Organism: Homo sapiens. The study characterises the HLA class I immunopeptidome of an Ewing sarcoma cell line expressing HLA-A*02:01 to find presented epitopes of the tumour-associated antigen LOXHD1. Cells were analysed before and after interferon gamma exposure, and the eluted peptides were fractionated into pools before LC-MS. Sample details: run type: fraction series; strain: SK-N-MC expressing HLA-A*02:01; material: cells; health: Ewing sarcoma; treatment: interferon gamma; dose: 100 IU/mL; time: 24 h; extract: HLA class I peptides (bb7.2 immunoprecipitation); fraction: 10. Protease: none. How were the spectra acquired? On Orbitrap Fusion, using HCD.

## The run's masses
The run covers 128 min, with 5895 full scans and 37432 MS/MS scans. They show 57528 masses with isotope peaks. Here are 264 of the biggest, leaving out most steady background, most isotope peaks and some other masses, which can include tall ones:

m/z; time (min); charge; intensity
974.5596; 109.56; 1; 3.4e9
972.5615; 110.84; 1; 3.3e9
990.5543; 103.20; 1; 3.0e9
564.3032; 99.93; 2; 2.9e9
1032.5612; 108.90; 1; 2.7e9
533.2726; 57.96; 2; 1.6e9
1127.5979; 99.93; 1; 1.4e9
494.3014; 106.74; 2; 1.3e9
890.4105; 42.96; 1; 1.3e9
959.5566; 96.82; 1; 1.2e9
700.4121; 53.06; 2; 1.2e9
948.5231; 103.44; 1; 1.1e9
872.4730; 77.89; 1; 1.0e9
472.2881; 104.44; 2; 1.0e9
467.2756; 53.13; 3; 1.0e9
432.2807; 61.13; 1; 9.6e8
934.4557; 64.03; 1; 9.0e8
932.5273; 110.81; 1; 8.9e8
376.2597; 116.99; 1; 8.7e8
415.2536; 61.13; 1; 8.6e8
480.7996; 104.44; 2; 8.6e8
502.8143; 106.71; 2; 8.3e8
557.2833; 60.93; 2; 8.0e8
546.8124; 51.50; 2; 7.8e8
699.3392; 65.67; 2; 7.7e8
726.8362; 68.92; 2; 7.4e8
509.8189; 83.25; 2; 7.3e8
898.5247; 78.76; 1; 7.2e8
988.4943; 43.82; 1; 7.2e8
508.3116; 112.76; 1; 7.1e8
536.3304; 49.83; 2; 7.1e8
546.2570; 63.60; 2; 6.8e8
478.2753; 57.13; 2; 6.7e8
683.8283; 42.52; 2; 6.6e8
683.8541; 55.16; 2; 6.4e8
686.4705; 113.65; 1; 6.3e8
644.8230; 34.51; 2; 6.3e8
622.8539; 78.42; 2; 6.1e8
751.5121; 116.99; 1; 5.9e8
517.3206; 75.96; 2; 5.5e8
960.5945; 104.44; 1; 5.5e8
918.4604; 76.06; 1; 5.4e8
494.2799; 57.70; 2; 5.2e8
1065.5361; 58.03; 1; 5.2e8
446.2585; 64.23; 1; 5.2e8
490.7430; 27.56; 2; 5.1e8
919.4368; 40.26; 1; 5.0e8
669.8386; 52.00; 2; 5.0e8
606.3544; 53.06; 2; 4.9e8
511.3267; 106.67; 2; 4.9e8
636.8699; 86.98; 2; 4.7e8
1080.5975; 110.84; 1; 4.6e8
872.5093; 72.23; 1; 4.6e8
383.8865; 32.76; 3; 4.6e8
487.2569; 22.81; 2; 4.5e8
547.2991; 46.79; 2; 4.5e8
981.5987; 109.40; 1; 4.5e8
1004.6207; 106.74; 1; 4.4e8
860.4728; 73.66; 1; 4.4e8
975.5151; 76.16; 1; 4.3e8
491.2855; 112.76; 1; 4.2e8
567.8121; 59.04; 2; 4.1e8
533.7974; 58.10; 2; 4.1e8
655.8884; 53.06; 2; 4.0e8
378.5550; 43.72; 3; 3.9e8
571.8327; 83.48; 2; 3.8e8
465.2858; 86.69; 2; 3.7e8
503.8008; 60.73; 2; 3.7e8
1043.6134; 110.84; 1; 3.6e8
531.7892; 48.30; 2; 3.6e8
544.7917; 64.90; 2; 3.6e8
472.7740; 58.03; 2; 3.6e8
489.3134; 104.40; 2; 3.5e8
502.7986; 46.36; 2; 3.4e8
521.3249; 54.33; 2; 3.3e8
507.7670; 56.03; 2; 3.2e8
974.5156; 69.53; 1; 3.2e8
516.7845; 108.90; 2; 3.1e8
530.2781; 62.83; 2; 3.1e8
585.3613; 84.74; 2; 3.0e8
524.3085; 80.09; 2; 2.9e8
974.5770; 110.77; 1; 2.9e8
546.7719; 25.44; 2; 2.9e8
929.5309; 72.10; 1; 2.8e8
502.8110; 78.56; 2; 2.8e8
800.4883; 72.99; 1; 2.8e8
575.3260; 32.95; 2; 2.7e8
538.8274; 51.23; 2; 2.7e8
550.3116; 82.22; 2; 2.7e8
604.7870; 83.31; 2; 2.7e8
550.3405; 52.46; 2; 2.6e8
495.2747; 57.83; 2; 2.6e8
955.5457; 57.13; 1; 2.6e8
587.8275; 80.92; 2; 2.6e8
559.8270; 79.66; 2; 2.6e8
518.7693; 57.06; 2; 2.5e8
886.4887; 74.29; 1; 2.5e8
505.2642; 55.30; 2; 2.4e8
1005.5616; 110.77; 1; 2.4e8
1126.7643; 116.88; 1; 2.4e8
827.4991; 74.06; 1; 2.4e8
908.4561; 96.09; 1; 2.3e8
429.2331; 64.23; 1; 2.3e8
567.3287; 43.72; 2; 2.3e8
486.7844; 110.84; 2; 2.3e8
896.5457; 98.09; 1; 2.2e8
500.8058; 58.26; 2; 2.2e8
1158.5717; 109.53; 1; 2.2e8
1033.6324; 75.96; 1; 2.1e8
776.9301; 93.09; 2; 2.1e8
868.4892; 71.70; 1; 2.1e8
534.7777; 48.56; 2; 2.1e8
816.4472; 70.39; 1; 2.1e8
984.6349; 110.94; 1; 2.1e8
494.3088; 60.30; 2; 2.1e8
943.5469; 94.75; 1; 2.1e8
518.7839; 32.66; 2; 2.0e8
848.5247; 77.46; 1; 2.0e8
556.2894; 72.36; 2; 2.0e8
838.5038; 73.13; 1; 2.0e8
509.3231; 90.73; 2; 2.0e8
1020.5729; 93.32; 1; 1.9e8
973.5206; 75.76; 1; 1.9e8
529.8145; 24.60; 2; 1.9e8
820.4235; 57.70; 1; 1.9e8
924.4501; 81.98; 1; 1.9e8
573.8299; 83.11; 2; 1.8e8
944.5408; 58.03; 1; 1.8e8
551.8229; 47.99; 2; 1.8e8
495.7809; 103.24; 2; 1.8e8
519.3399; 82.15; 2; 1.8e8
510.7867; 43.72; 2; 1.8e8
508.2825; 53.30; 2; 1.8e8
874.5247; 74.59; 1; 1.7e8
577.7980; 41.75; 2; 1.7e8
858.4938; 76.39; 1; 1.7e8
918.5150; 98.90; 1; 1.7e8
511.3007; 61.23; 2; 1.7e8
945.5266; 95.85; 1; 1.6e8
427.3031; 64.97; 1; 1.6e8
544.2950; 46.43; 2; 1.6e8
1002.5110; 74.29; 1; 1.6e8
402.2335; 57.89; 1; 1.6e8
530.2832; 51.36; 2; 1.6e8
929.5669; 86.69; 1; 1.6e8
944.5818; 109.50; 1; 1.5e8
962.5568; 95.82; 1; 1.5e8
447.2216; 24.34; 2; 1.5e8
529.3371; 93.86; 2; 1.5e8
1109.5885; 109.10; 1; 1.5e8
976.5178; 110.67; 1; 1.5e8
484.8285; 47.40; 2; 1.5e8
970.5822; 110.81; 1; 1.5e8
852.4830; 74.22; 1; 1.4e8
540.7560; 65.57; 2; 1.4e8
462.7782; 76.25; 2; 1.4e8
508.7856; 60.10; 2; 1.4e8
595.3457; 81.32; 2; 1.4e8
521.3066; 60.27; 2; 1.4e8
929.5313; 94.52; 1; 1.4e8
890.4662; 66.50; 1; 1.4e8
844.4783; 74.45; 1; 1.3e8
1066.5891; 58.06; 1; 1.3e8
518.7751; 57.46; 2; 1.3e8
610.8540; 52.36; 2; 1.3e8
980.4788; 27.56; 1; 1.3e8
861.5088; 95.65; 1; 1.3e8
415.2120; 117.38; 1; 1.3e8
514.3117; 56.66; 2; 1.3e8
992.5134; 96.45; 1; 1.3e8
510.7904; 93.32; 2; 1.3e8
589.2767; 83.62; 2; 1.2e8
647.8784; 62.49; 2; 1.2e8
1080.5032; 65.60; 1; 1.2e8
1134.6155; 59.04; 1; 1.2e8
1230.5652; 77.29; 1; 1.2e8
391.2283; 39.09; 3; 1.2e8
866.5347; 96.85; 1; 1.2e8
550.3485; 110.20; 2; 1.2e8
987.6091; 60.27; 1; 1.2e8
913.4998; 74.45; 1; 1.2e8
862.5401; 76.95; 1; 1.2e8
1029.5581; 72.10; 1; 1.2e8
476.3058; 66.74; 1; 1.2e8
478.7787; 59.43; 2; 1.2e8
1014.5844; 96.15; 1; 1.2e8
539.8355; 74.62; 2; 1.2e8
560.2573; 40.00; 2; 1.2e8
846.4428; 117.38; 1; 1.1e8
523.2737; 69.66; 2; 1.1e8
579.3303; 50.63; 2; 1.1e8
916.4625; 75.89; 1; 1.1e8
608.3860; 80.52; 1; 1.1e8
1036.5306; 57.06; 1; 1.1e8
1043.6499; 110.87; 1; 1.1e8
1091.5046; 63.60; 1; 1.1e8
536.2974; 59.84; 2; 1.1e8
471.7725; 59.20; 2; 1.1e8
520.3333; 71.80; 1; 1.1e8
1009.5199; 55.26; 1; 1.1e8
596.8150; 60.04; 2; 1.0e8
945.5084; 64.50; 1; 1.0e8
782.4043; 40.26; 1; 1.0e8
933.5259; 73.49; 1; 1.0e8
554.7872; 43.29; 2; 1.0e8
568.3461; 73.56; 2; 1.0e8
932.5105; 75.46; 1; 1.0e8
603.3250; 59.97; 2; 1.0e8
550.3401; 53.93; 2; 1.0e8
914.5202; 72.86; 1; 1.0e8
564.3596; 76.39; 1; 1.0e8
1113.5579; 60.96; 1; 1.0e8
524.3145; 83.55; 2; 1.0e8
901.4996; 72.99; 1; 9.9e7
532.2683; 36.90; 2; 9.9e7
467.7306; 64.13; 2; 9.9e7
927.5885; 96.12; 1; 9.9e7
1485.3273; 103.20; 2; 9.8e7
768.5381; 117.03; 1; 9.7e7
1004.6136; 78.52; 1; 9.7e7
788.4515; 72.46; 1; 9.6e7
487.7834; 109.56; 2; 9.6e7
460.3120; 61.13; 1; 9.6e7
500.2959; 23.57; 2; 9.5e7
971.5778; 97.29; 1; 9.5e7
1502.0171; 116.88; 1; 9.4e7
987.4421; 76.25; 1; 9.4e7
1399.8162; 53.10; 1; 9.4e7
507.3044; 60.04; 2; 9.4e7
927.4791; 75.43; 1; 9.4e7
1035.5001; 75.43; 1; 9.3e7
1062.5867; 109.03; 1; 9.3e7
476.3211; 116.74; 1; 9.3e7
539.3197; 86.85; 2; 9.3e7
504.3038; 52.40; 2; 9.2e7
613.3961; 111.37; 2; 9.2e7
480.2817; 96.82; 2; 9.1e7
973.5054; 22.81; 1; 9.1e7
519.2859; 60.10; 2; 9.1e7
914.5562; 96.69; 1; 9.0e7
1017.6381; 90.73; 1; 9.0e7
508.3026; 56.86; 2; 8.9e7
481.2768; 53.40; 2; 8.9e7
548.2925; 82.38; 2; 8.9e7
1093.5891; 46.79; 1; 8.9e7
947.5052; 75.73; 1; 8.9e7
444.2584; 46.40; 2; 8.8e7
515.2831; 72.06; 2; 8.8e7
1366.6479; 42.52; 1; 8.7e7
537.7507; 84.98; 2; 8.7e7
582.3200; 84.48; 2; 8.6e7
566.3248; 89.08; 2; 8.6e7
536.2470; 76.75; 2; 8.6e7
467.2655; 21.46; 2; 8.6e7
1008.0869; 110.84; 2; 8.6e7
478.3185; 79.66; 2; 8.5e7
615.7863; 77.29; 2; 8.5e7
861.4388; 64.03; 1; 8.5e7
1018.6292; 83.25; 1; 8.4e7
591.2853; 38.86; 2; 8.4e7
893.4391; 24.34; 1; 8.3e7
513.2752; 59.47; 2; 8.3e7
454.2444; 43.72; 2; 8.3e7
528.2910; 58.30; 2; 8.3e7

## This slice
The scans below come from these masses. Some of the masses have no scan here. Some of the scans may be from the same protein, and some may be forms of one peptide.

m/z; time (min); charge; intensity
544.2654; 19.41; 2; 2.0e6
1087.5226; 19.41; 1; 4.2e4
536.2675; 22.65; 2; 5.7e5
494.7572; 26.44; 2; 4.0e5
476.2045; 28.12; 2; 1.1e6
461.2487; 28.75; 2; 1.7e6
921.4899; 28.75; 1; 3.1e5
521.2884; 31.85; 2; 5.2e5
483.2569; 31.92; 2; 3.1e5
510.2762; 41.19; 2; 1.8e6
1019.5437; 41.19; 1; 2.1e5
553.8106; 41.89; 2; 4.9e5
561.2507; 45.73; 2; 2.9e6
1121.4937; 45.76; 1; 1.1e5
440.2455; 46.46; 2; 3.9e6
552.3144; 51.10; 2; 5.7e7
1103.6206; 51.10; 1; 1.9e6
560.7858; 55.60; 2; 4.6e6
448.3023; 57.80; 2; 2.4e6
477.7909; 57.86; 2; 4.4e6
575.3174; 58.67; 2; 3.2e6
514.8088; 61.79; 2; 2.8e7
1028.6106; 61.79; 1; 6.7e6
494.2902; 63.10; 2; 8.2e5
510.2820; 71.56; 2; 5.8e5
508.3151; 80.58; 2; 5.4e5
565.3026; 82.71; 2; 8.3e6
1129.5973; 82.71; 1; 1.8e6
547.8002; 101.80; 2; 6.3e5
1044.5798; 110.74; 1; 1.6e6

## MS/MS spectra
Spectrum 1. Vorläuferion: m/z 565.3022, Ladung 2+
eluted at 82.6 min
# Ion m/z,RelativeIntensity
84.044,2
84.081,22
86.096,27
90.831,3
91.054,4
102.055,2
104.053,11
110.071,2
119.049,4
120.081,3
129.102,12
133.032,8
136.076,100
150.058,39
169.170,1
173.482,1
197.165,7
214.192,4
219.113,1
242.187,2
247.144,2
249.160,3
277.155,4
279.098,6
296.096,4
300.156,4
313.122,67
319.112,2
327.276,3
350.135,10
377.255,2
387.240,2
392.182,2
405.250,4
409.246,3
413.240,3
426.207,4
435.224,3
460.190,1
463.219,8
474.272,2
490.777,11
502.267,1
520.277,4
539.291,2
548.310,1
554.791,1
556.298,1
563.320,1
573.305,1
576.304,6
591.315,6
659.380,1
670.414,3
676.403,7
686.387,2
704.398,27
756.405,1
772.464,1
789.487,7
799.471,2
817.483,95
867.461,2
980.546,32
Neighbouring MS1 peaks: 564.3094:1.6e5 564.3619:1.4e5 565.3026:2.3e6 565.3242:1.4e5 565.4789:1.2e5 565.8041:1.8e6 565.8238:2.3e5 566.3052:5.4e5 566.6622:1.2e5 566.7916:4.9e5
Ranked matches:
1) KIYDALIYM 99%
Protein: Serine/threonine-protein kinase ATR (ATR, Q13535)
Interpreted peaks: 150.058 is y1+, 313.122 is y2+, 426.207 is y3+, 539.291 is y4+, 242.187 is b2+, 405.250 is b3+, 520.277 is b4+, 591.315 is b5+, 704.398 is b6+, 817.483 is b7+, 409.246 is b7++, 980.546 is b8+, 490.777 is b8++, 387.240 is b3-H2O+, 502.267 is b4-H2O+, 573.305 is b5-H2O+, 686.387 is b6-H2O+, 799.471 is b7-H2O+, 214.192 is a2+, 377.255 is a3+, 563.320 is a5+, 676.403 is a6+, 789.487 is a7+, 556.298 is precursor-H2O++, 249.160 is internal IY-CO, 277.155 is internal IY, 279.098 is internal YD, 300.156 is internal DAL, 350.135 is internal YDA, 392.182 is internal IYD, 413.240 is internal DALI, 463.219 is internal IYDA, 84.081 is immonium K-NH3, 86.096 is immonium L/I, 104.053 is immonium M, 136.076 is immonium Y

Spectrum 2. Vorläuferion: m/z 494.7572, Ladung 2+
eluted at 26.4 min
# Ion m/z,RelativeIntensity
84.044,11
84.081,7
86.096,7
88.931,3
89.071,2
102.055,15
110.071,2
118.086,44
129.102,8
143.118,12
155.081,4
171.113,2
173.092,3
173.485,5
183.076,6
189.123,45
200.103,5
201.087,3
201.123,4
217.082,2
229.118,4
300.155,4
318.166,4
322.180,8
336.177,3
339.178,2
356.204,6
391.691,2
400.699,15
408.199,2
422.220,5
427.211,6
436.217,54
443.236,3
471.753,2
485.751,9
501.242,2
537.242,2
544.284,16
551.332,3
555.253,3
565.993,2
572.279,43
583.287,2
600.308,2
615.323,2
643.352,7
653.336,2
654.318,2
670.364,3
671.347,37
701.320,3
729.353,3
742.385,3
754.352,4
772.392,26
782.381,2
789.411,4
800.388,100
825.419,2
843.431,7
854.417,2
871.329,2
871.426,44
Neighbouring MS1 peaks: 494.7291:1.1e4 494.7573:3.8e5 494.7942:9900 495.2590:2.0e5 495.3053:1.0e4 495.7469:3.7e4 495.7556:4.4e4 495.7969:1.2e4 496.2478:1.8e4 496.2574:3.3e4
Ranked matches:
1) AQRSEVEAV 99%
Protein: Alpha-1D adrenergic receptor (ADRA1D, P25100)
Interpreted peaks: 118.086 is y1+, 189.123 is y2+, 318.166 is y3+, 789.411 is y7+, 200.103 is b2+, 356.204 is b3+, 443.236 is b4+, 572.279 is b5+, 671.347 is b6+, 336.177 is b6++, 800.388 is b7+, 400.699 is b7++, 871.426 is b8+, 436.217 is b8++, 171.113 is y2-H2O+, 300.155 is y3-H2O+, 183.076 is b2-NH3+, 339.178 is b3-NH3+, 555.253 is b5-NH3+, 653.336 is b6-H2O+, 654.318 is b6-NH3+, 782.381 is b7-H2O+, 391.691 is b7-H2O++, 427.211 is b8-H2O++, 544.284 is a5+, 643.352 is a6+, 772.392 is a7+, 843.431 is a8+, 485.751 is precursor-H2O++, 173.092 is internal EA-CO, 201.087 is internal EA, 201.123 is internal EV-CO, 217.082 is internal SE, 229.118 is internal EV, 501.242 is internal QRSE, 84.044 is immonium E-H2O, 102.055 is immonium E

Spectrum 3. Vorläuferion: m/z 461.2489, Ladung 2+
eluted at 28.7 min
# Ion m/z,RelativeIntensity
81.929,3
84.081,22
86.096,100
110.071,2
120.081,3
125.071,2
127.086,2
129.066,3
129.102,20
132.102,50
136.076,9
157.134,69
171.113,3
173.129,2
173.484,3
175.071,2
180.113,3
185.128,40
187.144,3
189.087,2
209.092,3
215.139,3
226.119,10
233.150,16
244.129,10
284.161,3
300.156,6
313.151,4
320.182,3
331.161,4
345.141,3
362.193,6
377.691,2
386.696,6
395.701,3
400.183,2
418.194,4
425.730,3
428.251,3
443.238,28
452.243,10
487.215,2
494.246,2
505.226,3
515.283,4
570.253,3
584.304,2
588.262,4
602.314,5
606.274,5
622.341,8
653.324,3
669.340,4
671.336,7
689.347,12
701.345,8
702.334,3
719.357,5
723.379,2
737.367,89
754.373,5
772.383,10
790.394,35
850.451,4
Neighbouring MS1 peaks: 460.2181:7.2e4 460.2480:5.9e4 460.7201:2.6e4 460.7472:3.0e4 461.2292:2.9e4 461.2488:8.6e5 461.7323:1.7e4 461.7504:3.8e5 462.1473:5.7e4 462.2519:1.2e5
Ranked matches:
1) ALDKSSSTL 99%
Protein: Autophagy-related protein 2 homolog B (ATG2B, Q96BY7)
Interpreted peaks: 132.102 is y1+, 233.150 is y2+, 320.182 is y3+, 494.246 is y5+, 622.341 is y6+, 737.367 is y7+, 850.451 is y8+, 425.730 is y8++, 185.128 is b2+, 300.156 is b3+, 428.251 is b4+, 515.283 is b5+, 602.314 is b6+, 689.347 is b7+, 790.394 is b8+, 395.701 is b8++, 215.139 is y2-H2O+, 719.357 is y7-H2O+, 584.304 is b6-H2O+, 671.336 is b7-H2O+, 772.383 is b8-H2O+, 386.696 is b8-H2O++, 157.134 is a2+, 452.243 is precursor-H2O++, 175.071 is internal SS, 189.087 is internal ST, 244.129 is internal DK, 313.151 is internal DKS-H2O, 331.161 is internal DKS, 418.194 is internal DKSS, 84.081 is immonium K-NH3, 86.096 is immonium L/I

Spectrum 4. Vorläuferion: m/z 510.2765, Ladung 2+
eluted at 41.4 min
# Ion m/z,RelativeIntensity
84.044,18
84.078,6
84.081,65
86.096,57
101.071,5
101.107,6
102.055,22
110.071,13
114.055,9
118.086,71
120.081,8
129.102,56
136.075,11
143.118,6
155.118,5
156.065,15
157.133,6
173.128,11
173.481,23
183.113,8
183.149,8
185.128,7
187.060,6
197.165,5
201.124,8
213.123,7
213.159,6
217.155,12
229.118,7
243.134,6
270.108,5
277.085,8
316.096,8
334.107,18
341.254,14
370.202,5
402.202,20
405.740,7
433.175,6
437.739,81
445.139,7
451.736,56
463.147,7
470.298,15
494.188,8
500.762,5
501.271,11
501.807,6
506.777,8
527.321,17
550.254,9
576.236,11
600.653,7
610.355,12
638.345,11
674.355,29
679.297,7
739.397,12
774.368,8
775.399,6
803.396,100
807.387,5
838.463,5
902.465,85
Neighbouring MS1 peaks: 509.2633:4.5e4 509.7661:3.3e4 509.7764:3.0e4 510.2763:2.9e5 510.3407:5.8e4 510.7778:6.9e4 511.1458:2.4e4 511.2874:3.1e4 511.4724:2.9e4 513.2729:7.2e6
Ranked matches:
1) KVLEGM(+15.99)EVV 99%
Protein: Peptidyl-prolyl cis-trans isomerase B (PPIB, P23284)
Interpreted peaks: 118.086 is y1+, 217.155 is y2+, 550.254 is y5+, 679.297 is y6+, 341.254 is b3+, 470.298 is b4+, 527.321 is b5+, 674.355 is b6+, 803.396 is b7+, 402.202 is b7++, 902.465 is b8+, 451.736 is b8++, 774.368 is y7-H2O+, 610.355 is b6-CH4SO+, 739.397 is b7-CH4SO+, 838.463 is b8-CH4SO+, 101.107 is a1+, 775.399 is a7+, 501.271 is precursor-H2O++, 201.124 is internal EV-CO, 213.159 is internal VL, 229.118 is internal EV, 243.134 is internal LE, 277.085 is internal M(+15.99)E, 316.096 is internal EGM(+15.99)-H2O, 334.107 is internal EGM(+15.99), 433.175 is internal GM(+15.99)EV, 463.147 is internal EGM(+15.99)E, 84.044 is immonium E-H2O, 84.081 is immonium K-NH3, 86.096 is immonium L/I, 102.055 is immonium E

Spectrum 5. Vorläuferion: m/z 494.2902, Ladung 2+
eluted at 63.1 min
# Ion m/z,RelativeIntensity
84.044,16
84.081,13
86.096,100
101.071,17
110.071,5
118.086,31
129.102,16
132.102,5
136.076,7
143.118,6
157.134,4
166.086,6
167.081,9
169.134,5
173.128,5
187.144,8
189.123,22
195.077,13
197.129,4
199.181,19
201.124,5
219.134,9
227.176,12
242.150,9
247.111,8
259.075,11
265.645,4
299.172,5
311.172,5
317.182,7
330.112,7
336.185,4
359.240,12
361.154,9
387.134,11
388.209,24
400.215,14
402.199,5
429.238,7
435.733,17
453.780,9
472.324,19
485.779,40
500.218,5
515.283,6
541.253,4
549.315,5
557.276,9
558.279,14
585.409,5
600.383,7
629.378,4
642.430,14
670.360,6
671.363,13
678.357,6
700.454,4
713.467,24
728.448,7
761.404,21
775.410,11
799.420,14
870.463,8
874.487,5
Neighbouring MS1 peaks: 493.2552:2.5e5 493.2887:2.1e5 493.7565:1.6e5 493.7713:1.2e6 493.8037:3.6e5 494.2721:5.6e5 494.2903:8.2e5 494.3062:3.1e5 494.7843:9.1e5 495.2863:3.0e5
Ranked matches:
1) ILDSKAIDL 90%
Protein: Spermatid perinuclear RNA-binding protein (STRBP, Q96SI9)
Interpreted peaks: 132.102 is y1+, 761.404 is y7+, 874.487 is y8+, 227.176 is b2+, 429.238 is b4+, 199.181 is a2+, 485.779 is precursor-NH3++, 402.199 is internal DSKA, 84.081 is immonium K-NH3, 86.096 is immonium L/I
Likely also present: VM(+15.99)NPVIQAV (2+), giving 118.086 is y1+, 189.123 is y2+, 247.111 is b2+, 317.182 is y3+, 361.154 is b3+, 557.276 is b5+, 670.360 is b6+

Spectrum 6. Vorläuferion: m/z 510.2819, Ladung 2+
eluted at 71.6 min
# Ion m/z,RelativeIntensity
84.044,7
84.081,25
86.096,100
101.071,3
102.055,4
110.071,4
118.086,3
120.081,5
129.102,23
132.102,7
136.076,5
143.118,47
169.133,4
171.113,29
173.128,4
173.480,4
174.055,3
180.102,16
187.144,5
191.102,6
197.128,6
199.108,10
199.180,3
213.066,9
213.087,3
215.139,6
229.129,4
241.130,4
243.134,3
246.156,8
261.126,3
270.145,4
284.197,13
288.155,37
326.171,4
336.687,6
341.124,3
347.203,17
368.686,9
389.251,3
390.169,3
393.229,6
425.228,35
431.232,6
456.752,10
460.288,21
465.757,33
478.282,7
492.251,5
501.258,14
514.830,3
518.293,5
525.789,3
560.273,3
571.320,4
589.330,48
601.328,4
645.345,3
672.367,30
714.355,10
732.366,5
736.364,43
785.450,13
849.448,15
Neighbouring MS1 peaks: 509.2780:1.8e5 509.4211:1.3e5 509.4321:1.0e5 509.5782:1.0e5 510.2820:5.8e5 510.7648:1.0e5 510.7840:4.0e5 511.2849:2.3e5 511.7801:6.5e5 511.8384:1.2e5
Ranked matches:
1) GLLM(+15.99)ELTRA 99%
Protein: Serine/threonine-protein kinase ATR (ATR, Q13535)
Interpreted peaks: 246.156 is y2+, 347.203 is y3+, 460.288 is y4+, 589.330 is y5+, 736.364 is y6+, 368.686 is y6++, 849.448 is y7+, 425.228 is y7++, 171.113 is b2+, 284.197 is b3+, 431.232 is b4+, 560.273 is b5+, 465.757 is b8++, 229.129 is y2-NH3+, 571.320 is y5-H2O+, 672.367 is y6-CH4SO+, 336.687 is y6-CH4SO++, 785.450 is y7-CH4SO+, 393.229 is y7-CH4SO++, 456.752 is b8-H2O++, 143.118 is a2+, 478.282 is precursor-CH4SO++, 187.144 is internal LT-CO, 197.128 is internal LT-H2O, 215.139 is internal LT, 243.134 is internal EL, 261.126 is internal LM(+15.99), 390.169 is internal LM(+15.99)E, 84.044 is immonium E-H2O, 86.096 is immonium L/I, 102.055 is immonium E

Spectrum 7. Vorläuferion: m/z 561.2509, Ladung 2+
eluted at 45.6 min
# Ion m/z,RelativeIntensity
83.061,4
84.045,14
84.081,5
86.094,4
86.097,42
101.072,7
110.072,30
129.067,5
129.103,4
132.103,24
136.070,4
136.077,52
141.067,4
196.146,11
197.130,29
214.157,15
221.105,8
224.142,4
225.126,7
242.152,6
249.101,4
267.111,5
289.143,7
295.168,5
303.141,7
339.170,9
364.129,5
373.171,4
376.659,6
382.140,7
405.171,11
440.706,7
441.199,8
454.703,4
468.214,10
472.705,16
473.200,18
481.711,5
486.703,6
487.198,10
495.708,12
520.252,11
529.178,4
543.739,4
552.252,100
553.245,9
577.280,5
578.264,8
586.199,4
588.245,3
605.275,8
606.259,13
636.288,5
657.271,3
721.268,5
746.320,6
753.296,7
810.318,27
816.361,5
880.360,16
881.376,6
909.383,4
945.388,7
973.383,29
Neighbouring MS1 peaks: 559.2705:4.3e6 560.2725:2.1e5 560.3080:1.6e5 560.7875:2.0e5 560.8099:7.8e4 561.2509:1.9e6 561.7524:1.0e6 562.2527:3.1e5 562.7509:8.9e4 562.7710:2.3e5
Ranked matches:
1) QLDEHM(+15.99)GYL 99%
Protein: Serine/threonine-protein kinase ATR (ATR, Q13535)
Interpreted peaks: 132.103 is y1+, 295.168 is y2+, 636.288 is y5+, 880.360 is y7+, 242.152 is b2+, 495.708 is b8++, 816.361 is y7-CH4SO+, 224.142 is b2-H2O+, 225.126 is b2-NH3+, 339.170 is b3-H2O+, 468.214 is b4-H2O+, 605.275 is b5-H2O+, 606.259 is b5-NH3+, 303.141 is b5-H2O++, 753.296 is b6-NH3+, 376.659 is b6-H2O++, 810.318 is b7-NH3+, 405.171 is b7-H2O++, 973.383 is b8-NH3+, 486.703 is b8-H2O++, 487.198 is b8-NH3++, 101.072 is a1+, 214.157 is a2+, 552.252 is precursor-H2O++, 249.101 is internal EH-H2O, 267.111 is internal EH, 364.129 is internal DEH-H2O, 382.140 is internal DEH, 529.178 is internal DEHM(+15.99), 84.045 is immonium E-H2O, 86.097 is immonium L/I, 110.072 is immonium H, 136.077 is immonium Y

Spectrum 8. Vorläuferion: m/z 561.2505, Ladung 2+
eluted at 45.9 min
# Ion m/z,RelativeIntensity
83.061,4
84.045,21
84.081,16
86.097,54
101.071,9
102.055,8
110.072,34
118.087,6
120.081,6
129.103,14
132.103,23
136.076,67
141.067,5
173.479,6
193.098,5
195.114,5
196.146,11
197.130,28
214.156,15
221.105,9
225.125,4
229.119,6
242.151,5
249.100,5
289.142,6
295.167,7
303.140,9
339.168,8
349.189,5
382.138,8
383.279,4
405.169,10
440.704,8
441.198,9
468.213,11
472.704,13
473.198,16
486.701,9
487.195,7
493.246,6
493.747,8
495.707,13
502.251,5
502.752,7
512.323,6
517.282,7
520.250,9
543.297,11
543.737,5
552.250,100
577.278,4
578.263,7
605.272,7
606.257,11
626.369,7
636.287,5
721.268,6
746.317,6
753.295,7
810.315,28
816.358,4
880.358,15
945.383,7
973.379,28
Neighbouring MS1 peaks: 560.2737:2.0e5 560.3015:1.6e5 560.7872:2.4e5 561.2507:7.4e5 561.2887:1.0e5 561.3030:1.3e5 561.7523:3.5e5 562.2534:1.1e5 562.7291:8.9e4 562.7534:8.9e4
The same precursor as scan 7 and at about the same time. The peaks in common include scan 7's b2+, b8++, y1+, y2+, y5+ and y7+.
Ranked matches:
1) QLDEHM(+15.99)GYL 99%
Protein: Serine/threonine-protein kinase ATR (ATR, Q13535)
Interpreted peaks: 132.103 is y1+, 295.167 is y2+, 636.287 is y5+, 880.358 is y7+, 242.151 is b2+, 495.707 is b8++, 816.358 is y7-CH4SO+, 225.125 is b2-NH3+, 339.168 is b3-H2O+, 468.213 is b4-H2O+, 605.272 is b5-H2O+, 606.257 is b5-NH3+, 303.140 is b5-H2O++, 753.295 is b6-NH3+, 810.315 is b7-NH3+, 405.169 is b7-H2O++, 973.379 is b8-NH3+, 486.701 is b8-H2O++, 487.195 is b8-NH3++, 101.071 is a1+, 214.156 is a2+, 552.250 is precursor-H2O++, 229.119 is internal LD, 382.138 is internal DEH, 84.045 is immonium E-H2O, 86.097 is immonium L/I, 102.055 is immonium E, 110.072 is immonium H, 136.076 is immonium Y

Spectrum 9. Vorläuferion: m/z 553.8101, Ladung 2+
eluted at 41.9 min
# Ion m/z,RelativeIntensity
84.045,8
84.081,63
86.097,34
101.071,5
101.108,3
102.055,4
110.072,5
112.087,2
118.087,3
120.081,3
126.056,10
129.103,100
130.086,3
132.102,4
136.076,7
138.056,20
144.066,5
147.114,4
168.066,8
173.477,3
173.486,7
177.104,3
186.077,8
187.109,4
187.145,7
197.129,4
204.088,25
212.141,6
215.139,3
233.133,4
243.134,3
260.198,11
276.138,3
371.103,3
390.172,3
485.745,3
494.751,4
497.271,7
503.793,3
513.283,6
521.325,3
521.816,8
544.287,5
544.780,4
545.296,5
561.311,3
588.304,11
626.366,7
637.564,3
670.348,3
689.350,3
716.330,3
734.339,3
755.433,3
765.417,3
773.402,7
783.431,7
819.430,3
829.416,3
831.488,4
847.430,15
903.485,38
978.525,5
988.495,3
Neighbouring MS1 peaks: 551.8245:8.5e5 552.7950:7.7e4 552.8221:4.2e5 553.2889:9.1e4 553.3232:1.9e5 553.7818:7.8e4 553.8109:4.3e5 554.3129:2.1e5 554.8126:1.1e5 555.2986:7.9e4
Ranked matches:
1) KM(+15.99)IEESLKI 90%
Protein: Centriole and centriolar satellite protein OFD1 (OFD1, O75665)
Interpreted peaks: 132.102 is y1+, 260.198 is y2+, 831.488 is y7+, 978.525 is y8+, 276.138 is b2+, 734.339 is b6+, 847.430 is b7+, 212.141 is b2-CH4SO+, 670.348 is b6-CH4SO+, 716.330 is b6-H2O+, 783.431 is b7-CH4SO+, 829.416 is b7-H2O+, 101.108 is a1+, 819.430 is a7+, 521.816 is precursor-CH4SO++, 545.296 is precursor-NH3++, 84.045 is immonium E-H2O, 84.081 is immonium K-NH3, 86.097 is immonium L/I, 102.055 is immonium E

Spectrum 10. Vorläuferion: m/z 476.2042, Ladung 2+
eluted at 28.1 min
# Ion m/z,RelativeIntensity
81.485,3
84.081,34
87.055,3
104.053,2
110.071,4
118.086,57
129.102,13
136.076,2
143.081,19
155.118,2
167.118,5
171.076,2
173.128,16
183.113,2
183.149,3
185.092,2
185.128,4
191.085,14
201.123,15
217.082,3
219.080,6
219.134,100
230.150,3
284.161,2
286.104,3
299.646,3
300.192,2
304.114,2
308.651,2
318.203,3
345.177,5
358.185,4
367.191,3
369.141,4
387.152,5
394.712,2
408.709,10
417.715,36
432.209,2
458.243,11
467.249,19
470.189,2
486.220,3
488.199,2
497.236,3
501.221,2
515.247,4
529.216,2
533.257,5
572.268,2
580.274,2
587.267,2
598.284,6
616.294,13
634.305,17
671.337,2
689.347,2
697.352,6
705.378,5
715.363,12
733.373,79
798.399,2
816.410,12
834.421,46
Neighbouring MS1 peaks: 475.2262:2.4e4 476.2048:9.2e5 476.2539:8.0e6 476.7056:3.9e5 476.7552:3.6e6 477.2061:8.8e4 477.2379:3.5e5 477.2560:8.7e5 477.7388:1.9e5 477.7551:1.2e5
Ranked matches:
1) SMGGYNHSV 65%
Protein: Protein SSXT (SS18, Q15532), if the peptide is right
Interpreted peaks: 118.086 is y1+, 219.080 is b2+, 191.085 is a2+, 87.055 is immonium N, 104.053 is immonium M, 110.071 is immonium H, 136.076 is immonium Y
Likely also present: KTDSTTVTV (2+), giving 219.134 is y2+, 230.150 is b2+, 318.203 is y3+, 345.177 is b3+, 432.209 is b4+, 533.257 is b5+, 634.305 is b6+, 733.373 is b7+, 834.421 is b8+

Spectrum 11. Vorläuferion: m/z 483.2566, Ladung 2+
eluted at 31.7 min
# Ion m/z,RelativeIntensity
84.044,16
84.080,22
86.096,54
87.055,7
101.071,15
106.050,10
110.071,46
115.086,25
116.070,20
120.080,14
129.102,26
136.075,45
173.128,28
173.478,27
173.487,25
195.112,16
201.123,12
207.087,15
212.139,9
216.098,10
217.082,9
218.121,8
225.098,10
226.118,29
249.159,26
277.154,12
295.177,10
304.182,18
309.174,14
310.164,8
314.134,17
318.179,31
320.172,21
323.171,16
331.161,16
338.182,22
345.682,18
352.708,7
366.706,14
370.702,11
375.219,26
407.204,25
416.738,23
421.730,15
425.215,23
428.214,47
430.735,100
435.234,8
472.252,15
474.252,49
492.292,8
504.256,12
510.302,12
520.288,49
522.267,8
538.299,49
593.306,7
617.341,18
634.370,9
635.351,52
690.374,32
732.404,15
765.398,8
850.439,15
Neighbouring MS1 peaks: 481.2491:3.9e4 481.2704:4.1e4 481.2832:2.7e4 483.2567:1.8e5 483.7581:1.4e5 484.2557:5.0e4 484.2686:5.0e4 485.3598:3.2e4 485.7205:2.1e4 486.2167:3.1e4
Ranked matches:
1) SLHSLPPQS 95%
Protein: ATP synthase F(0) complex subunit 8 (MT-ATP8, P03928)
Interpreted peaks: 106.050 is y1+, 331.161 is y3+, 428.214 is y4+, 201.123 is b2+, 338.182 is b3+, 425.215 is b4+, 538.299 is b5+, 635.351 is b6+, 318.179 is b6++, 732.404 is b7+, 366.706 is b7++, 430.735 is b8++, 216.098 is y2-H2O+, 217.082 is y2-NH3+, 314.134 is y3-NH3+, 320.172 is b3-H2O+, 407.204 is b4-H2O+, 520.288 is b5-H2O+, 617.341 is b6-H2O+, 309.174 is b6-H2O++, 421.730 is b8-H2O++, 173.128 is a2+, 510.302 is a5+, 474.252 is precursor-H2O++, 195.112 is internal PP, 207.087 is internal HS-H2O, 225.098 is internal HS, 226.118 is internal PQ, 323.171 is internal PPQ, 435.234 is internal HSLP, 84.044 is immonium Q-NH3, 86.096 is immonium L/I, 101.071 is immonium Q, 110.071 is immonium H

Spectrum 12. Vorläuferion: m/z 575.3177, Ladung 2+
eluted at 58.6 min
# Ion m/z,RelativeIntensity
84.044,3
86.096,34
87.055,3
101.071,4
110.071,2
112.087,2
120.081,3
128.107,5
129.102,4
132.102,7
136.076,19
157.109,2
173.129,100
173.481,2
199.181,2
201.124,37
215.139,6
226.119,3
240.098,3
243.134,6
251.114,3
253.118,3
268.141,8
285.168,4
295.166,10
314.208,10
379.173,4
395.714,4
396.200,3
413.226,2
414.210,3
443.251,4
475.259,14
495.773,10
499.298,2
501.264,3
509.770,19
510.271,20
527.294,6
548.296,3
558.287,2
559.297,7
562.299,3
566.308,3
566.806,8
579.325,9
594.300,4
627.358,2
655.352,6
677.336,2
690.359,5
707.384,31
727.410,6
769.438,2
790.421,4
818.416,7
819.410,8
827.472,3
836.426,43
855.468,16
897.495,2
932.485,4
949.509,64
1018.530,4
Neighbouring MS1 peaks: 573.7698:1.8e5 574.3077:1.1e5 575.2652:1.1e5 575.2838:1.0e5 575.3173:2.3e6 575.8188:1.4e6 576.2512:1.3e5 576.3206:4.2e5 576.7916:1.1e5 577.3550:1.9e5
Ranked matches:
1) SILEQRQYL 99%
Protein: Pre-mRNA-splicing factor ATP-dependent RNA helicase PRP16 (DHX38, Q92620)
Interpreted peaks: 132.102 is y1+, 295.166 is y2+, 579.325 is y4+, 707.384 is y5+, 836.426 is y6+, 949.509 is y7+, 475.259 is y7++, 201.124 is b2+, 314.208 is b3+, 443.251 is b4+, 727.410 is b6+, 855.468 is b7+, 1018.530 is b8+, 509.770 is b8++, 562.299 is y4-NH3+, 690.359 is y5-NH3+, 818.416 is y6-H2O+, 932.485 is y7-NH3+, 173.129 is a2+, 827.472 is a7+, 566.308 is precursor-H2O++, 566.806 is precursor-NH3++, 215.139 is internal LE-CO, 243.134 is internal LE, 285.168 is internal QR, 396.200 is internal EQR-H2O, 413.226 is internal QRQ, 414.210 is internal EQR, 527.294 is internal LEQR, 84.044 is immonium E-H2O, 86.096 is immonium L/I, 101.071 is immonium Q, 112.087 is immonium R-NH3, 136.076 is immonium Y, 510.271 is b8++ M+1

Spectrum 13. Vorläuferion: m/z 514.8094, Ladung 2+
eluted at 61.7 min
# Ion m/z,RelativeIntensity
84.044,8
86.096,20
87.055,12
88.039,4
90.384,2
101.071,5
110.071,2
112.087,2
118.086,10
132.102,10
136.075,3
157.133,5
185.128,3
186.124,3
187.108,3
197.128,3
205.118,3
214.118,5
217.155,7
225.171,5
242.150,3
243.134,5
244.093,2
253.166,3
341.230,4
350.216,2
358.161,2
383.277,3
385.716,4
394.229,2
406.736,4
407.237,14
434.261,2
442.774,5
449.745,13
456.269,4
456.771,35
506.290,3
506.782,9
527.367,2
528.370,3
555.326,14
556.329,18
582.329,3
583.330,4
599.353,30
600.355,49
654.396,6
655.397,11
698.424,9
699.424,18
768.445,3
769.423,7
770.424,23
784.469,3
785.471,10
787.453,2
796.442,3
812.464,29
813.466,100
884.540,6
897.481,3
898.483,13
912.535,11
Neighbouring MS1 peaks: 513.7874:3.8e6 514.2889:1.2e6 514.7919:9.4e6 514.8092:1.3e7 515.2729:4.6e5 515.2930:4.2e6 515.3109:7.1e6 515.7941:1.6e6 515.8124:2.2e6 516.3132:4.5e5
Ranked matches:
1) RILTDVNVV 99%
Protein: Serine/threonine-protein kinase ATR (ATR, Q13535)
Interpreted peaks: 118.086 is y1+, 217.155 is y2+, 383.277 is b3+, 599.353 is b5+, 698.424 is b6+, 812.464 is b7+, 406.736 is b7++, 456.269 is b8++, 253.166 is b2-NH3+, 582.329 is b5-NH3+, 784.469 is a7+, 86.096 is immonium L/I, 87.055 is immonium N, 88.039 is immonium D, 112.087 is immonium R-NH3
Likely also present: ALRVDVDQL (2+), giving 132.102 is y1+, 185.128 is b2+, 341.230 is b3+, 555.326 is b5+, 654.396 is b6+, 769.423 is b7+, 897.481 is b8+

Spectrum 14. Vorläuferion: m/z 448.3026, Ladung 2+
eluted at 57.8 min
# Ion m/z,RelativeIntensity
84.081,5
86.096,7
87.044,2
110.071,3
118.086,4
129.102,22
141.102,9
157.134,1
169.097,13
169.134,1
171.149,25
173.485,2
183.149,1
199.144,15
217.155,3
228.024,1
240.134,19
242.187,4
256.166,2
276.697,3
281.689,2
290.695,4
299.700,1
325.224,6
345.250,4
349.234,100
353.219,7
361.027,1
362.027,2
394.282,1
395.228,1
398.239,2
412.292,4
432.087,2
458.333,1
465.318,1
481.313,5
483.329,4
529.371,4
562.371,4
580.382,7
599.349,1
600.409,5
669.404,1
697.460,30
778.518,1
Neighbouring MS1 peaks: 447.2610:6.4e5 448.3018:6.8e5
Ranked matches:
1) VVPAALKVV 99%
Protein: Large ribosomal subunit protein uL13 (RPL13A, P40429) (or a close relative)
Interpreted peaks: 118.086 is y1+, 217.155 is y2+, 345.250 is y3+, 458.333 is y4+, 529.371 is y5+, 600.409 is y6+, 697.460 is y7+, 349.234 is y7++, 199.144 is b2+, 778.518 is b8+, 171.149 is a2+, 141.102 is internal PA-CO, 169.097 is internal PA, 240.134 is internal PAA, 242.187 is internal LK, 256.166 is internal AAL, 353.219 is internal PAAL, 412.292 is internal ALKV, 481.313 is internal PAALK, 580.382 is internal PAALKV, 84.081 is immonium K-NH3, 86.096 is immonium L/I

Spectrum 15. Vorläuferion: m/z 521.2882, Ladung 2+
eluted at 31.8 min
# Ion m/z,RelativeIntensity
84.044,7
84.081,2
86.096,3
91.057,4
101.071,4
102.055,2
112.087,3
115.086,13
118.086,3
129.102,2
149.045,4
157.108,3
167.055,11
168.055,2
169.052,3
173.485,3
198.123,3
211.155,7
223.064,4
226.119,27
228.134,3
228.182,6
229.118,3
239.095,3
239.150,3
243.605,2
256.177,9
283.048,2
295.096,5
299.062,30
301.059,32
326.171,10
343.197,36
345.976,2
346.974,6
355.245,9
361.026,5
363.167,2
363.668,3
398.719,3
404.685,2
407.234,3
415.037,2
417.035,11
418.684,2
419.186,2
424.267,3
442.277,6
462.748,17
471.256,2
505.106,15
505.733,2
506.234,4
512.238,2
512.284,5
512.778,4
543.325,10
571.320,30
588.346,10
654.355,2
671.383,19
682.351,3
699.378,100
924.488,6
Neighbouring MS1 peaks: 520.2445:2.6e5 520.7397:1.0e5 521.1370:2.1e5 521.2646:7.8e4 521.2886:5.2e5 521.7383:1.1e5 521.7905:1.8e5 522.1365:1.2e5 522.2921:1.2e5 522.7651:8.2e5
Ranked matches:
1) RVVSEQPQV 99%
Protein: Centriole and centriolar satellite protein OFD1 (OFD1, O75665)
Interpreted peaks: 118.086 is y1+, 343.197 is y3+, 471.256 is y4+, 256.177 is b2+, 355.245 is b3+, 442.277 is b4+, 571.320 is b5+, 699.378 is b6+, 398.719 is b7++, 924.488 is b8+, 462.748 is b8++, 228.134 is y2-H2O+, 229.118 is y2-NH3+, 326.171 is y3-NH3+, 239.150 is b2-NH3+, 424.267 is b4-H2O+, 682.351 is b6-NH3+, 228.182 is a2+, 543.325 is a5+, 671.383 is a6+, 512.284 is precursor-H2O++, 512.778 is precursor-NH3++, 198.123 is internal QP-CO, 226.119 is internal QP, 84.044 is immonium E-H2O, 101.071 is immonium Q, 102.055 is immonium E, 112.087 is immonium R-NH3

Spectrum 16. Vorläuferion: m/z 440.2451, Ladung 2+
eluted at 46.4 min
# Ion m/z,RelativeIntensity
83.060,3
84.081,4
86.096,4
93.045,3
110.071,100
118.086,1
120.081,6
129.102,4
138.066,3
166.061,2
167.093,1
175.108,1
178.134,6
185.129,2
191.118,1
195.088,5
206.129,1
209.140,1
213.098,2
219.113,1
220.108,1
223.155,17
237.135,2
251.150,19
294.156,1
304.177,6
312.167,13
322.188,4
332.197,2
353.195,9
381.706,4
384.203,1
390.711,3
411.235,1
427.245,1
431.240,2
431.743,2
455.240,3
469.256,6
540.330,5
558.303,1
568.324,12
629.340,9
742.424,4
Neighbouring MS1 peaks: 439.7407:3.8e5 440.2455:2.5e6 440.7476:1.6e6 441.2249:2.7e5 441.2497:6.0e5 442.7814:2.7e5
Ranked matches:
1) HLAFVHGV 99%
Protein: Non-receptor tyrosine-protein kinase TYK2 (TYK2, P29597)
Interpreted peaks: 118.086 is y1+, 175.108 is y2+, 312.167 is y3+, 411.235 is y4+, 558.303 is y5+, 629.340 is y6+, 742.424 is y7+, 251.150 is b2+, 322.188 is b3+, 469.256 is b4+, 568.324 is b5+, 353.195 is b6++, 381.706 is b7++, 294.156 is y3-H2O+, 304.177 is b3-H2O+, 223.155 is a2+, 540.330 is a5+, 431.240 is precursor-H2O++, 167.093 is internal HG-CO, 185.129 is internal LA, 191.118 is internal AF-CO, 195.088 is internal HG, 209.140 is internal VH-CO, 219.113 is internal AF, 237.135 is internal VH, 332.197 is internal LAF, 384.203 is internal FVH, 455.240 is internal AFVH, 86.096 is immonium L/I, 110.071 is immonium H, 120.081 is immonium F

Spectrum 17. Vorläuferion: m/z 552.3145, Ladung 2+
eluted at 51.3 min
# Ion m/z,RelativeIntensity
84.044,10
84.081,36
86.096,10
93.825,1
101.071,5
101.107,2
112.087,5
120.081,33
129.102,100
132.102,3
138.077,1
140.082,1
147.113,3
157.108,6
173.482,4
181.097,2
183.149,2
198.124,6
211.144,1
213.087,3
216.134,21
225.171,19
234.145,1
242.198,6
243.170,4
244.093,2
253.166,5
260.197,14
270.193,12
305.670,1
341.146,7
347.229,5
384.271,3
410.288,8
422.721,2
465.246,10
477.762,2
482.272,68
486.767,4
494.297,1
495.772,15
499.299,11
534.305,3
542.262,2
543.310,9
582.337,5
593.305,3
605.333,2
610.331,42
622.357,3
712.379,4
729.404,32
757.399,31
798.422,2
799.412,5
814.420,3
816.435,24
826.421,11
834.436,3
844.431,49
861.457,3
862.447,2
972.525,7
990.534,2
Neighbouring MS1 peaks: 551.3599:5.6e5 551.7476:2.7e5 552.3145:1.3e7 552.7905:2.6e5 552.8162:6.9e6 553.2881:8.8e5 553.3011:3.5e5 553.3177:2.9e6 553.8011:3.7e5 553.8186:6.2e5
Ranked matches:
1) RLPDQFSKL 99%
Protein: Rap guanine nucleotide exchange factor 6 (RAPGEF6, Q8TEU7)
Interpreted peaks: 132.102 is y1+, 260.197 is y2+, 347.229 is y3+, 494.297 is y4+, 622.357 is y5+, 834.436 is y7+, 270.193 is b2+, 482.272 is b4+, 610.331 is b5+, 305.670 is b5++, 757.399 is b6+, 844.431 is b7+, 422.721 is b7++, 972.525 is b8+, 486.767 is b8++, 243.170 is y2-NH3+, 605.333 is y5-NH3+, 253.166 is b2-NH3+, 465.246 is b4-NH3+, 593.305 is b5-NH3+, 826.421 is b7-H2O+, 477.762 is b8-H2O++, 242.198 is a2+, 582.337 is a5+, 729.404 is a6+, 816.435 is a7+, 543.310 is precursor-H2O++, 183.149 is internal LP-CO, 198.124 is internal SK-H2O, 211.144 is internal LP, 213.087 is internal PD, 216.134 is internal SK, 244.093 is internal DQ, 341.146 is internal PDQ, 84.044 is immonium Q-NH3, 84.081 is immonium K-NH3, 86.096 is immonium L/I, 101.071 is immonium Q, 101.107 is immonium K, 112.087 is immonium R-NH3, 120.081 is immonium F

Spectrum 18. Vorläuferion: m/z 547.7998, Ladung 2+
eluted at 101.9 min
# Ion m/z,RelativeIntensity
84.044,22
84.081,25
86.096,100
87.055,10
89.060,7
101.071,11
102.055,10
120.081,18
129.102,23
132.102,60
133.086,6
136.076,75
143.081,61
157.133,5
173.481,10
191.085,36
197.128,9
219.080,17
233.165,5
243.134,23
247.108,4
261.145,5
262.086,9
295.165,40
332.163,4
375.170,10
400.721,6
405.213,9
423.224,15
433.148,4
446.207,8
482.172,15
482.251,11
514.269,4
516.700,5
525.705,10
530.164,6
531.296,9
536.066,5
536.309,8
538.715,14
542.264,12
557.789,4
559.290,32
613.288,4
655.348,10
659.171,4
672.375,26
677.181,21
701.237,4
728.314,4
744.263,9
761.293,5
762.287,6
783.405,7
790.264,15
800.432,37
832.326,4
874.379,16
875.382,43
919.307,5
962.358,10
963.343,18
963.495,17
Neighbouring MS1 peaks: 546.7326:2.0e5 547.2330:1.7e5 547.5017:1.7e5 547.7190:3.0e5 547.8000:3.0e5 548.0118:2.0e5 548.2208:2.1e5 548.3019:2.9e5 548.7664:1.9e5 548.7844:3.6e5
Ranked matches:
1) SLMNILQYL 70%
2) ALM(+15.99)NLIQYI 20%
The fragments do not clearly separate these candidates.
Interpreted peaks (top candidate): 132.102 is y1+, 295.165 is y2+, 423.224 is y3+, 536.309 is y4+, 332.163 is b3+, 446.207 is b4+, 559.290 is b5+, 672.375 is b6+, 800.432 is b7+, 963.495 is b8+, 405.213 is y3-H2O+, 542.264 is b5-NH3+, 655.348 is b6-NH3+, 783.405 is b7-NH3+, 531.296 is a5+, 84.044 is immonium Q-NH3, 86.096 is immonium L/I, 87.055 is immonium N, 101.071 is immonium Q, 136.076 is immonium Y

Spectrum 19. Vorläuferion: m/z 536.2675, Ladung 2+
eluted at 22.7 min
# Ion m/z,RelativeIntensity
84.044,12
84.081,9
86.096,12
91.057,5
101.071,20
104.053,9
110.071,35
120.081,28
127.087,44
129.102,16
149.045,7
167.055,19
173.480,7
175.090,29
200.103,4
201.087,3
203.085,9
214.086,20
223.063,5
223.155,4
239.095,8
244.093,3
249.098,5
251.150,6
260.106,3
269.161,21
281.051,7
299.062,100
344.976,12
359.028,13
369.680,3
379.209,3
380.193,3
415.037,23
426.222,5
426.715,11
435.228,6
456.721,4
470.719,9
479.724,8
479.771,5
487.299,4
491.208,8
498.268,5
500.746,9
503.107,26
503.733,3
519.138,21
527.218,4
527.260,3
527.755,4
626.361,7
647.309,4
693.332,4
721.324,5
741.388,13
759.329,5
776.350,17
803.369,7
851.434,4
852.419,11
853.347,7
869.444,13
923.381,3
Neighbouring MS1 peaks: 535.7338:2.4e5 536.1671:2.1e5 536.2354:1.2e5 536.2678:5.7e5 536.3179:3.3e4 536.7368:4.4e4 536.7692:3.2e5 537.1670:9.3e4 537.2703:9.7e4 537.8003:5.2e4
Ranked matches:
1) AMQDKTQHL 99%
Protein: Macoilin (MACO1, Q8N5G2)
Interpreted peaks: 269.161 is y2+, 498.268 is y4+, 626.361 is y5+, 741.388 is y6+, 869.444 is y7+, 435.228 is y7++, 500.746 is y8++, 203.085 is b2+, 803.369 is b7+, 470.719 is b8++, 251.150 is y2-H2O+, 379.209 is y3-H2O+, 380.193 is y3-NH3+, 851.434 is y7-H2O+, 852.419 is y7-NH3+, 426.222 is y7-H2O++, 426.715 is y7-NH3++, 175.090 is a2+, 527.260 is precursor-H2O++, 527.755 is precursor-NH3++, 84.044 is immonium Q-NH3, 84.081 is immonium K-NH3, 86.096 is immonium L/I, 101.071 is immonium Q, 104.053 is immonium M, 110.071 is immonium H

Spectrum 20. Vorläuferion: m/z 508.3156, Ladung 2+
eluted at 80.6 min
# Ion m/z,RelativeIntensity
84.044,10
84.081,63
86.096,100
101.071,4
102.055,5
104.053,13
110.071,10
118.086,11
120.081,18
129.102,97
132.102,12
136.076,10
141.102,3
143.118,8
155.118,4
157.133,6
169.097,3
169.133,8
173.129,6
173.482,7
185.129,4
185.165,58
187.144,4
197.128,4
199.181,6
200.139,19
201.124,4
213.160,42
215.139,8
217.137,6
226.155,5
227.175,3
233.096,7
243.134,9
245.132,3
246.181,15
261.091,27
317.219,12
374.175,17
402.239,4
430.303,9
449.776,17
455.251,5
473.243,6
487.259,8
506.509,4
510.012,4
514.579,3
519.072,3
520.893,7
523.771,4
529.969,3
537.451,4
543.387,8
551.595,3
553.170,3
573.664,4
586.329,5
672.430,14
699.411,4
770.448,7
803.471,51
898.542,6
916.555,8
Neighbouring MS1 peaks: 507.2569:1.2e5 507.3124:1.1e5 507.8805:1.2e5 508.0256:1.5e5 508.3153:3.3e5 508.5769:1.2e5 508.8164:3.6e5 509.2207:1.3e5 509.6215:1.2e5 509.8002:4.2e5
Ranked matches:
1) VLMEIIAKV 99%
Protein: Serine/threonine-protein kinase ATR (ATR, Q13535)
Interpreted peaks: 118.086 is y1+, 246.181 is y2+, 317.219 is y3+, 430.303 is y4+, 543.387 is y5+, 672.430 is y6+, 803.471 is y7+, 402.239 is y7++, 916.555 is y8+, 213.160 is b2+, 473.243 is b4+, 586.329 is b5+, 699.411 is b6+, 770.448 is b7+, 898.542 is b8+, 449.776 is b8++, 185.165 is a2+, 157.133 is internal IA-CO, 185.129 is internal IA, 199.181 is internal II-CO, 200.139 is internal AK, 215.139 is internal EI-CO, 217.137 is internal LM-CO, 227.175 is internal II, 233.096 is internal ME-CO, 243.134 is internal EI, 245.132 is internal LM, 261.091 is internal ME, 374.175 is internal LME, 487.259 is internal LMEI, 84.044 is immonium E-H2O, 84.081 is immonium K-NH3, 86.096 is immonium L/I, 102.055 is immonium E, 104.053 is immonium M

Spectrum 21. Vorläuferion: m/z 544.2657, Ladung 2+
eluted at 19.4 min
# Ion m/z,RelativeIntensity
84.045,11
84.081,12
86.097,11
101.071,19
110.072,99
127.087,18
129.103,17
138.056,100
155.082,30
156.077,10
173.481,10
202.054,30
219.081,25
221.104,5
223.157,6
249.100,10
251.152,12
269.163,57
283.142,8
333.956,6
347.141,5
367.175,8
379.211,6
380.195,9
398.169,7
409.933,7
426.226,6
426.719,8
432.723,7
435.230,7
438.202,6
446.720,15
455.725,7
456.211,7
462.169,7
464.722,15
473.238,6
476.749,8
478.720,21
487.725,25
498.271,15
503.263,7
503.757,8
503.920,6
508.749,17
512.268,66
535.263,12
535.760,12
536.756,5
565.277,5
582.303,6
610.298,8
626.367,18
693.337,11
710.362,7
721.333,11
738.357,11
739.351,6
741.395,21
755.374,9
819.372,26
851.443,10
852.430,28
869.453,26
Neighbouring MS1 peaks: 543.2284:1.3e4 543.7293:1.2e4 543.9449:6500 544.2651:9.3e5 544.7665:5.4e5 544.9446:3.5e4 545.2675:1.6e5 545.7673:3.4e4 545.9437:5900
Compared with scan 19, this peptide measures about 16.00 Da heavier. Shared peaks include scan 19's y2+, y4+, y5+, y6+, y7+ and y7++. Moved by the same mass, divided by the ion's charge: scan 19's b2+ to 219.081, b7+ to 819.372, b8++ to 478.720, y8++ to 508.749.
Ranked matches:
1) AM(+15.99)QDKTQHL 99%
Protein: Macoilin (MACO1, Q8N5G2)
Interpreted peaks: 269.163 is y2+, 498.271 is y4+, 626.367 is y5+, 741.395 is y6+, 869.453 is y7+, 435.230 is y7++, 508.749 is y8++, 219.081 is b2+, 347.141 is b3+, 462.169 is b4+, 819.372 is b7+, 478.720 is b8++, 251.152 is y2-H2O+, 379.211 is y3-H2O+, 380.195 is y3-NH3+, 851.443 is y7-H2O+, 852.430 is y7-NH3+, 426.226 is y7-H2O++, 426.719 is y7-NH3++, 476.749 is y8-CH4SO++, 155.082 is b2-CH4SO+, 283.142 is b3-CH4SO+, 398.169 is b4-CH4SO+, 755.374 is b7-CH4SO+, 512.268 is precursor-CH4SO++, 535.263 is precursor-H2O++, 535.760 is precursor-NH3++, 367.175 is internal TQH, 473.238 is internal QDKT, 84.045 is immonium Q-NH3, 84.081 is immonium K-NH3, 86.097 is immonium L/I, 101.071 is immonium Q, 110.072 is immonium H

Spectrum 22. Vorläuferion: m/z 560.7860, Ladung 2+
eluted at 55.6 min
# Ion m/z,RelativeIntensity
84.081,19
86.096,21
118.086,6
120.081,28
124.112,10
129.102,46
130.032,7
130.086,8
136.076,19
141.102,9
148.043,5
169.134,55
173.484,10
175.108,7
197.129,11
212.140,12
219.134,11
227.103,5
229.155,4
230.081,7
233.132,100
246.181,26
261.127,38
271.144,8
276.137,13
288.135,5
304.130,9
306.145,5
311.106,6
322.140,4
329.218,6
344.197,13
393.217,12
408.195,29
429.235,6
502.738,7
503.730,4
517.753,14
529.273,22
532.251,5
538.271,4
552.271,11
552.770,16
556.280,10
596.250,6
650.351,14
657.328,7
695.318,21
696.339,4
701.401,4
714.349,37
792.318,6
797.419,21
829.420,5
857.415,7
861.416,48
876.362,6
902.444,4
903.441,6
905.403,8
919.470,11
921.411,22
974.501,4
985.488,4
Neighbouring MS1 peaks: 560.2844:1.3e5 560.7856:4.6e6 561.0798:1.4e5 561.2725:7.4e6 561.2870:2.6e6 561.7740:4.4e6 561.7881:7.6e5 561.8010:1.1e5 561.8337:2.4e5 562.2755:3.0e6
Ranked matches: unidentified

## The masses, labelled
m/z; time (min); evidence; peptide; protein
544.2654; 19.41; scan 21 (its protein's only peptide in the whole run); AM(+15.99)QDKTQHL; MACO1 (rests on one peptide)
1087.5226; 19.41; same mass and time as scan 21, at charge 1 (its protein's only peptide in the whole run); AM(+15.99)QDKTQHL; MACO1 (rests on one peptide)
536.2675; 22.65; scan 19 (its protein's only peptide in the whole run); AMQDKTQHL; MACO1 (rests on one peptide)
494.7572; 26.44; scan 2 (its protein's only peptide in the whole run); AQRSEVEAV; ADRA1D (rests on one peptide)
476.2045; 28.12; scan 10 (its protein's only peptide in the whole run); SMGGYNHSV (uncertain); SS18, if the peptide is right (rests on one peptide)
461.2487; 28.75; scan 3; ALDKSSSTL; ATG2B
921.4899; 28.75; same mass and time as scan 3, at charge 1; ALDKSSSTL; ATG2B
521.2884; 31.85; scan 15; RVVSEQPQV; OFD1
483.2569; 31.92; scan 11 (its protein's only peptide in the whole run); SLHSLPPQS; MT-ATP8 (rests on one peptide)
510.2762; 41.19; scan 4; KVLEGM(+15.99)EVV; PPIB
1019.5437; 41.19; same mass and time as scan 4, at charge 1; KVLEGM(+15.99)EVV; PPIB
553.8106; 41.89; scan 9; KM(+15.99)IEESLKI; OFD1
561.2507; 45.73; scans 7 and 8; QLDEHM(+15.99)GYL; ATR
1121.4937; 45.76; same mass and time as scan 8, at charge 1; QLDEHM(+15.99)GYL; ATR
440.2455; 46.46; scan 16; HLAFVHGV; TYK2
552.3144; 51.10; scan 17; RLPDQFSKL; RAPGEF6
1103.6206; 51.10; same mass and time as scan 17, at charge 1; RLPDQFSKL; RAPGEF6
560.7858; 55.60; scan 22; unassigned; -
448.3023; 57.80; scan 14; VVPAALKVV; RPL13A (or a close relative)
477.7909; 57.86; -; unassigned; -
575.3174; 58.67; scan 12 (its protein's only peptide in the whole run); SILEQRQYL; DHX38 (rests on one peptide)
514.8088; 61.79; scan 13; RILTDVNVV; ATR
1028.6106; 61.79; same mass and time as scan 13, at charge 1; RILTDVNVV; ATR
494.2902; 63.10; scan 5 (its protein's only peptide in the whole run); ILDSKAIDL; STRBP (rests on one peptide)
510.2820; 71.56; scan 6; GLLM(+15.99)ELTRA; ATR
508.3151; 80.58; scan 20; VLMEIIAKV; ATR
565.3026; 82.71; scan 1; KIYDALIYM; ATR
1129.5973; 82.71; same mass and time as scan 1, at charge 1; KIYDALIYM; ATR
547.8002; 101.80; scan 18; SLMNILQYL (uncertain); -
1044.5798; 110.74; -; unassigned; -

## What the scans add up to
- Scans 1, 6, 7, 8, 13 and 20: 5 peptides of Serine/threonine-protein kinase ATR (ATR, Q13535). These scans cover residues 43-51, 181-189, 568-576, 1395-1403 and 2159-2167 of its 2644 residues.
- Scans 9 and 15: 2 peptides of Centriole and centriolar satellite protein OFD1 (OFD1, O75665). These scans cover residues 696-704 and 920-928 of its 1012 residues.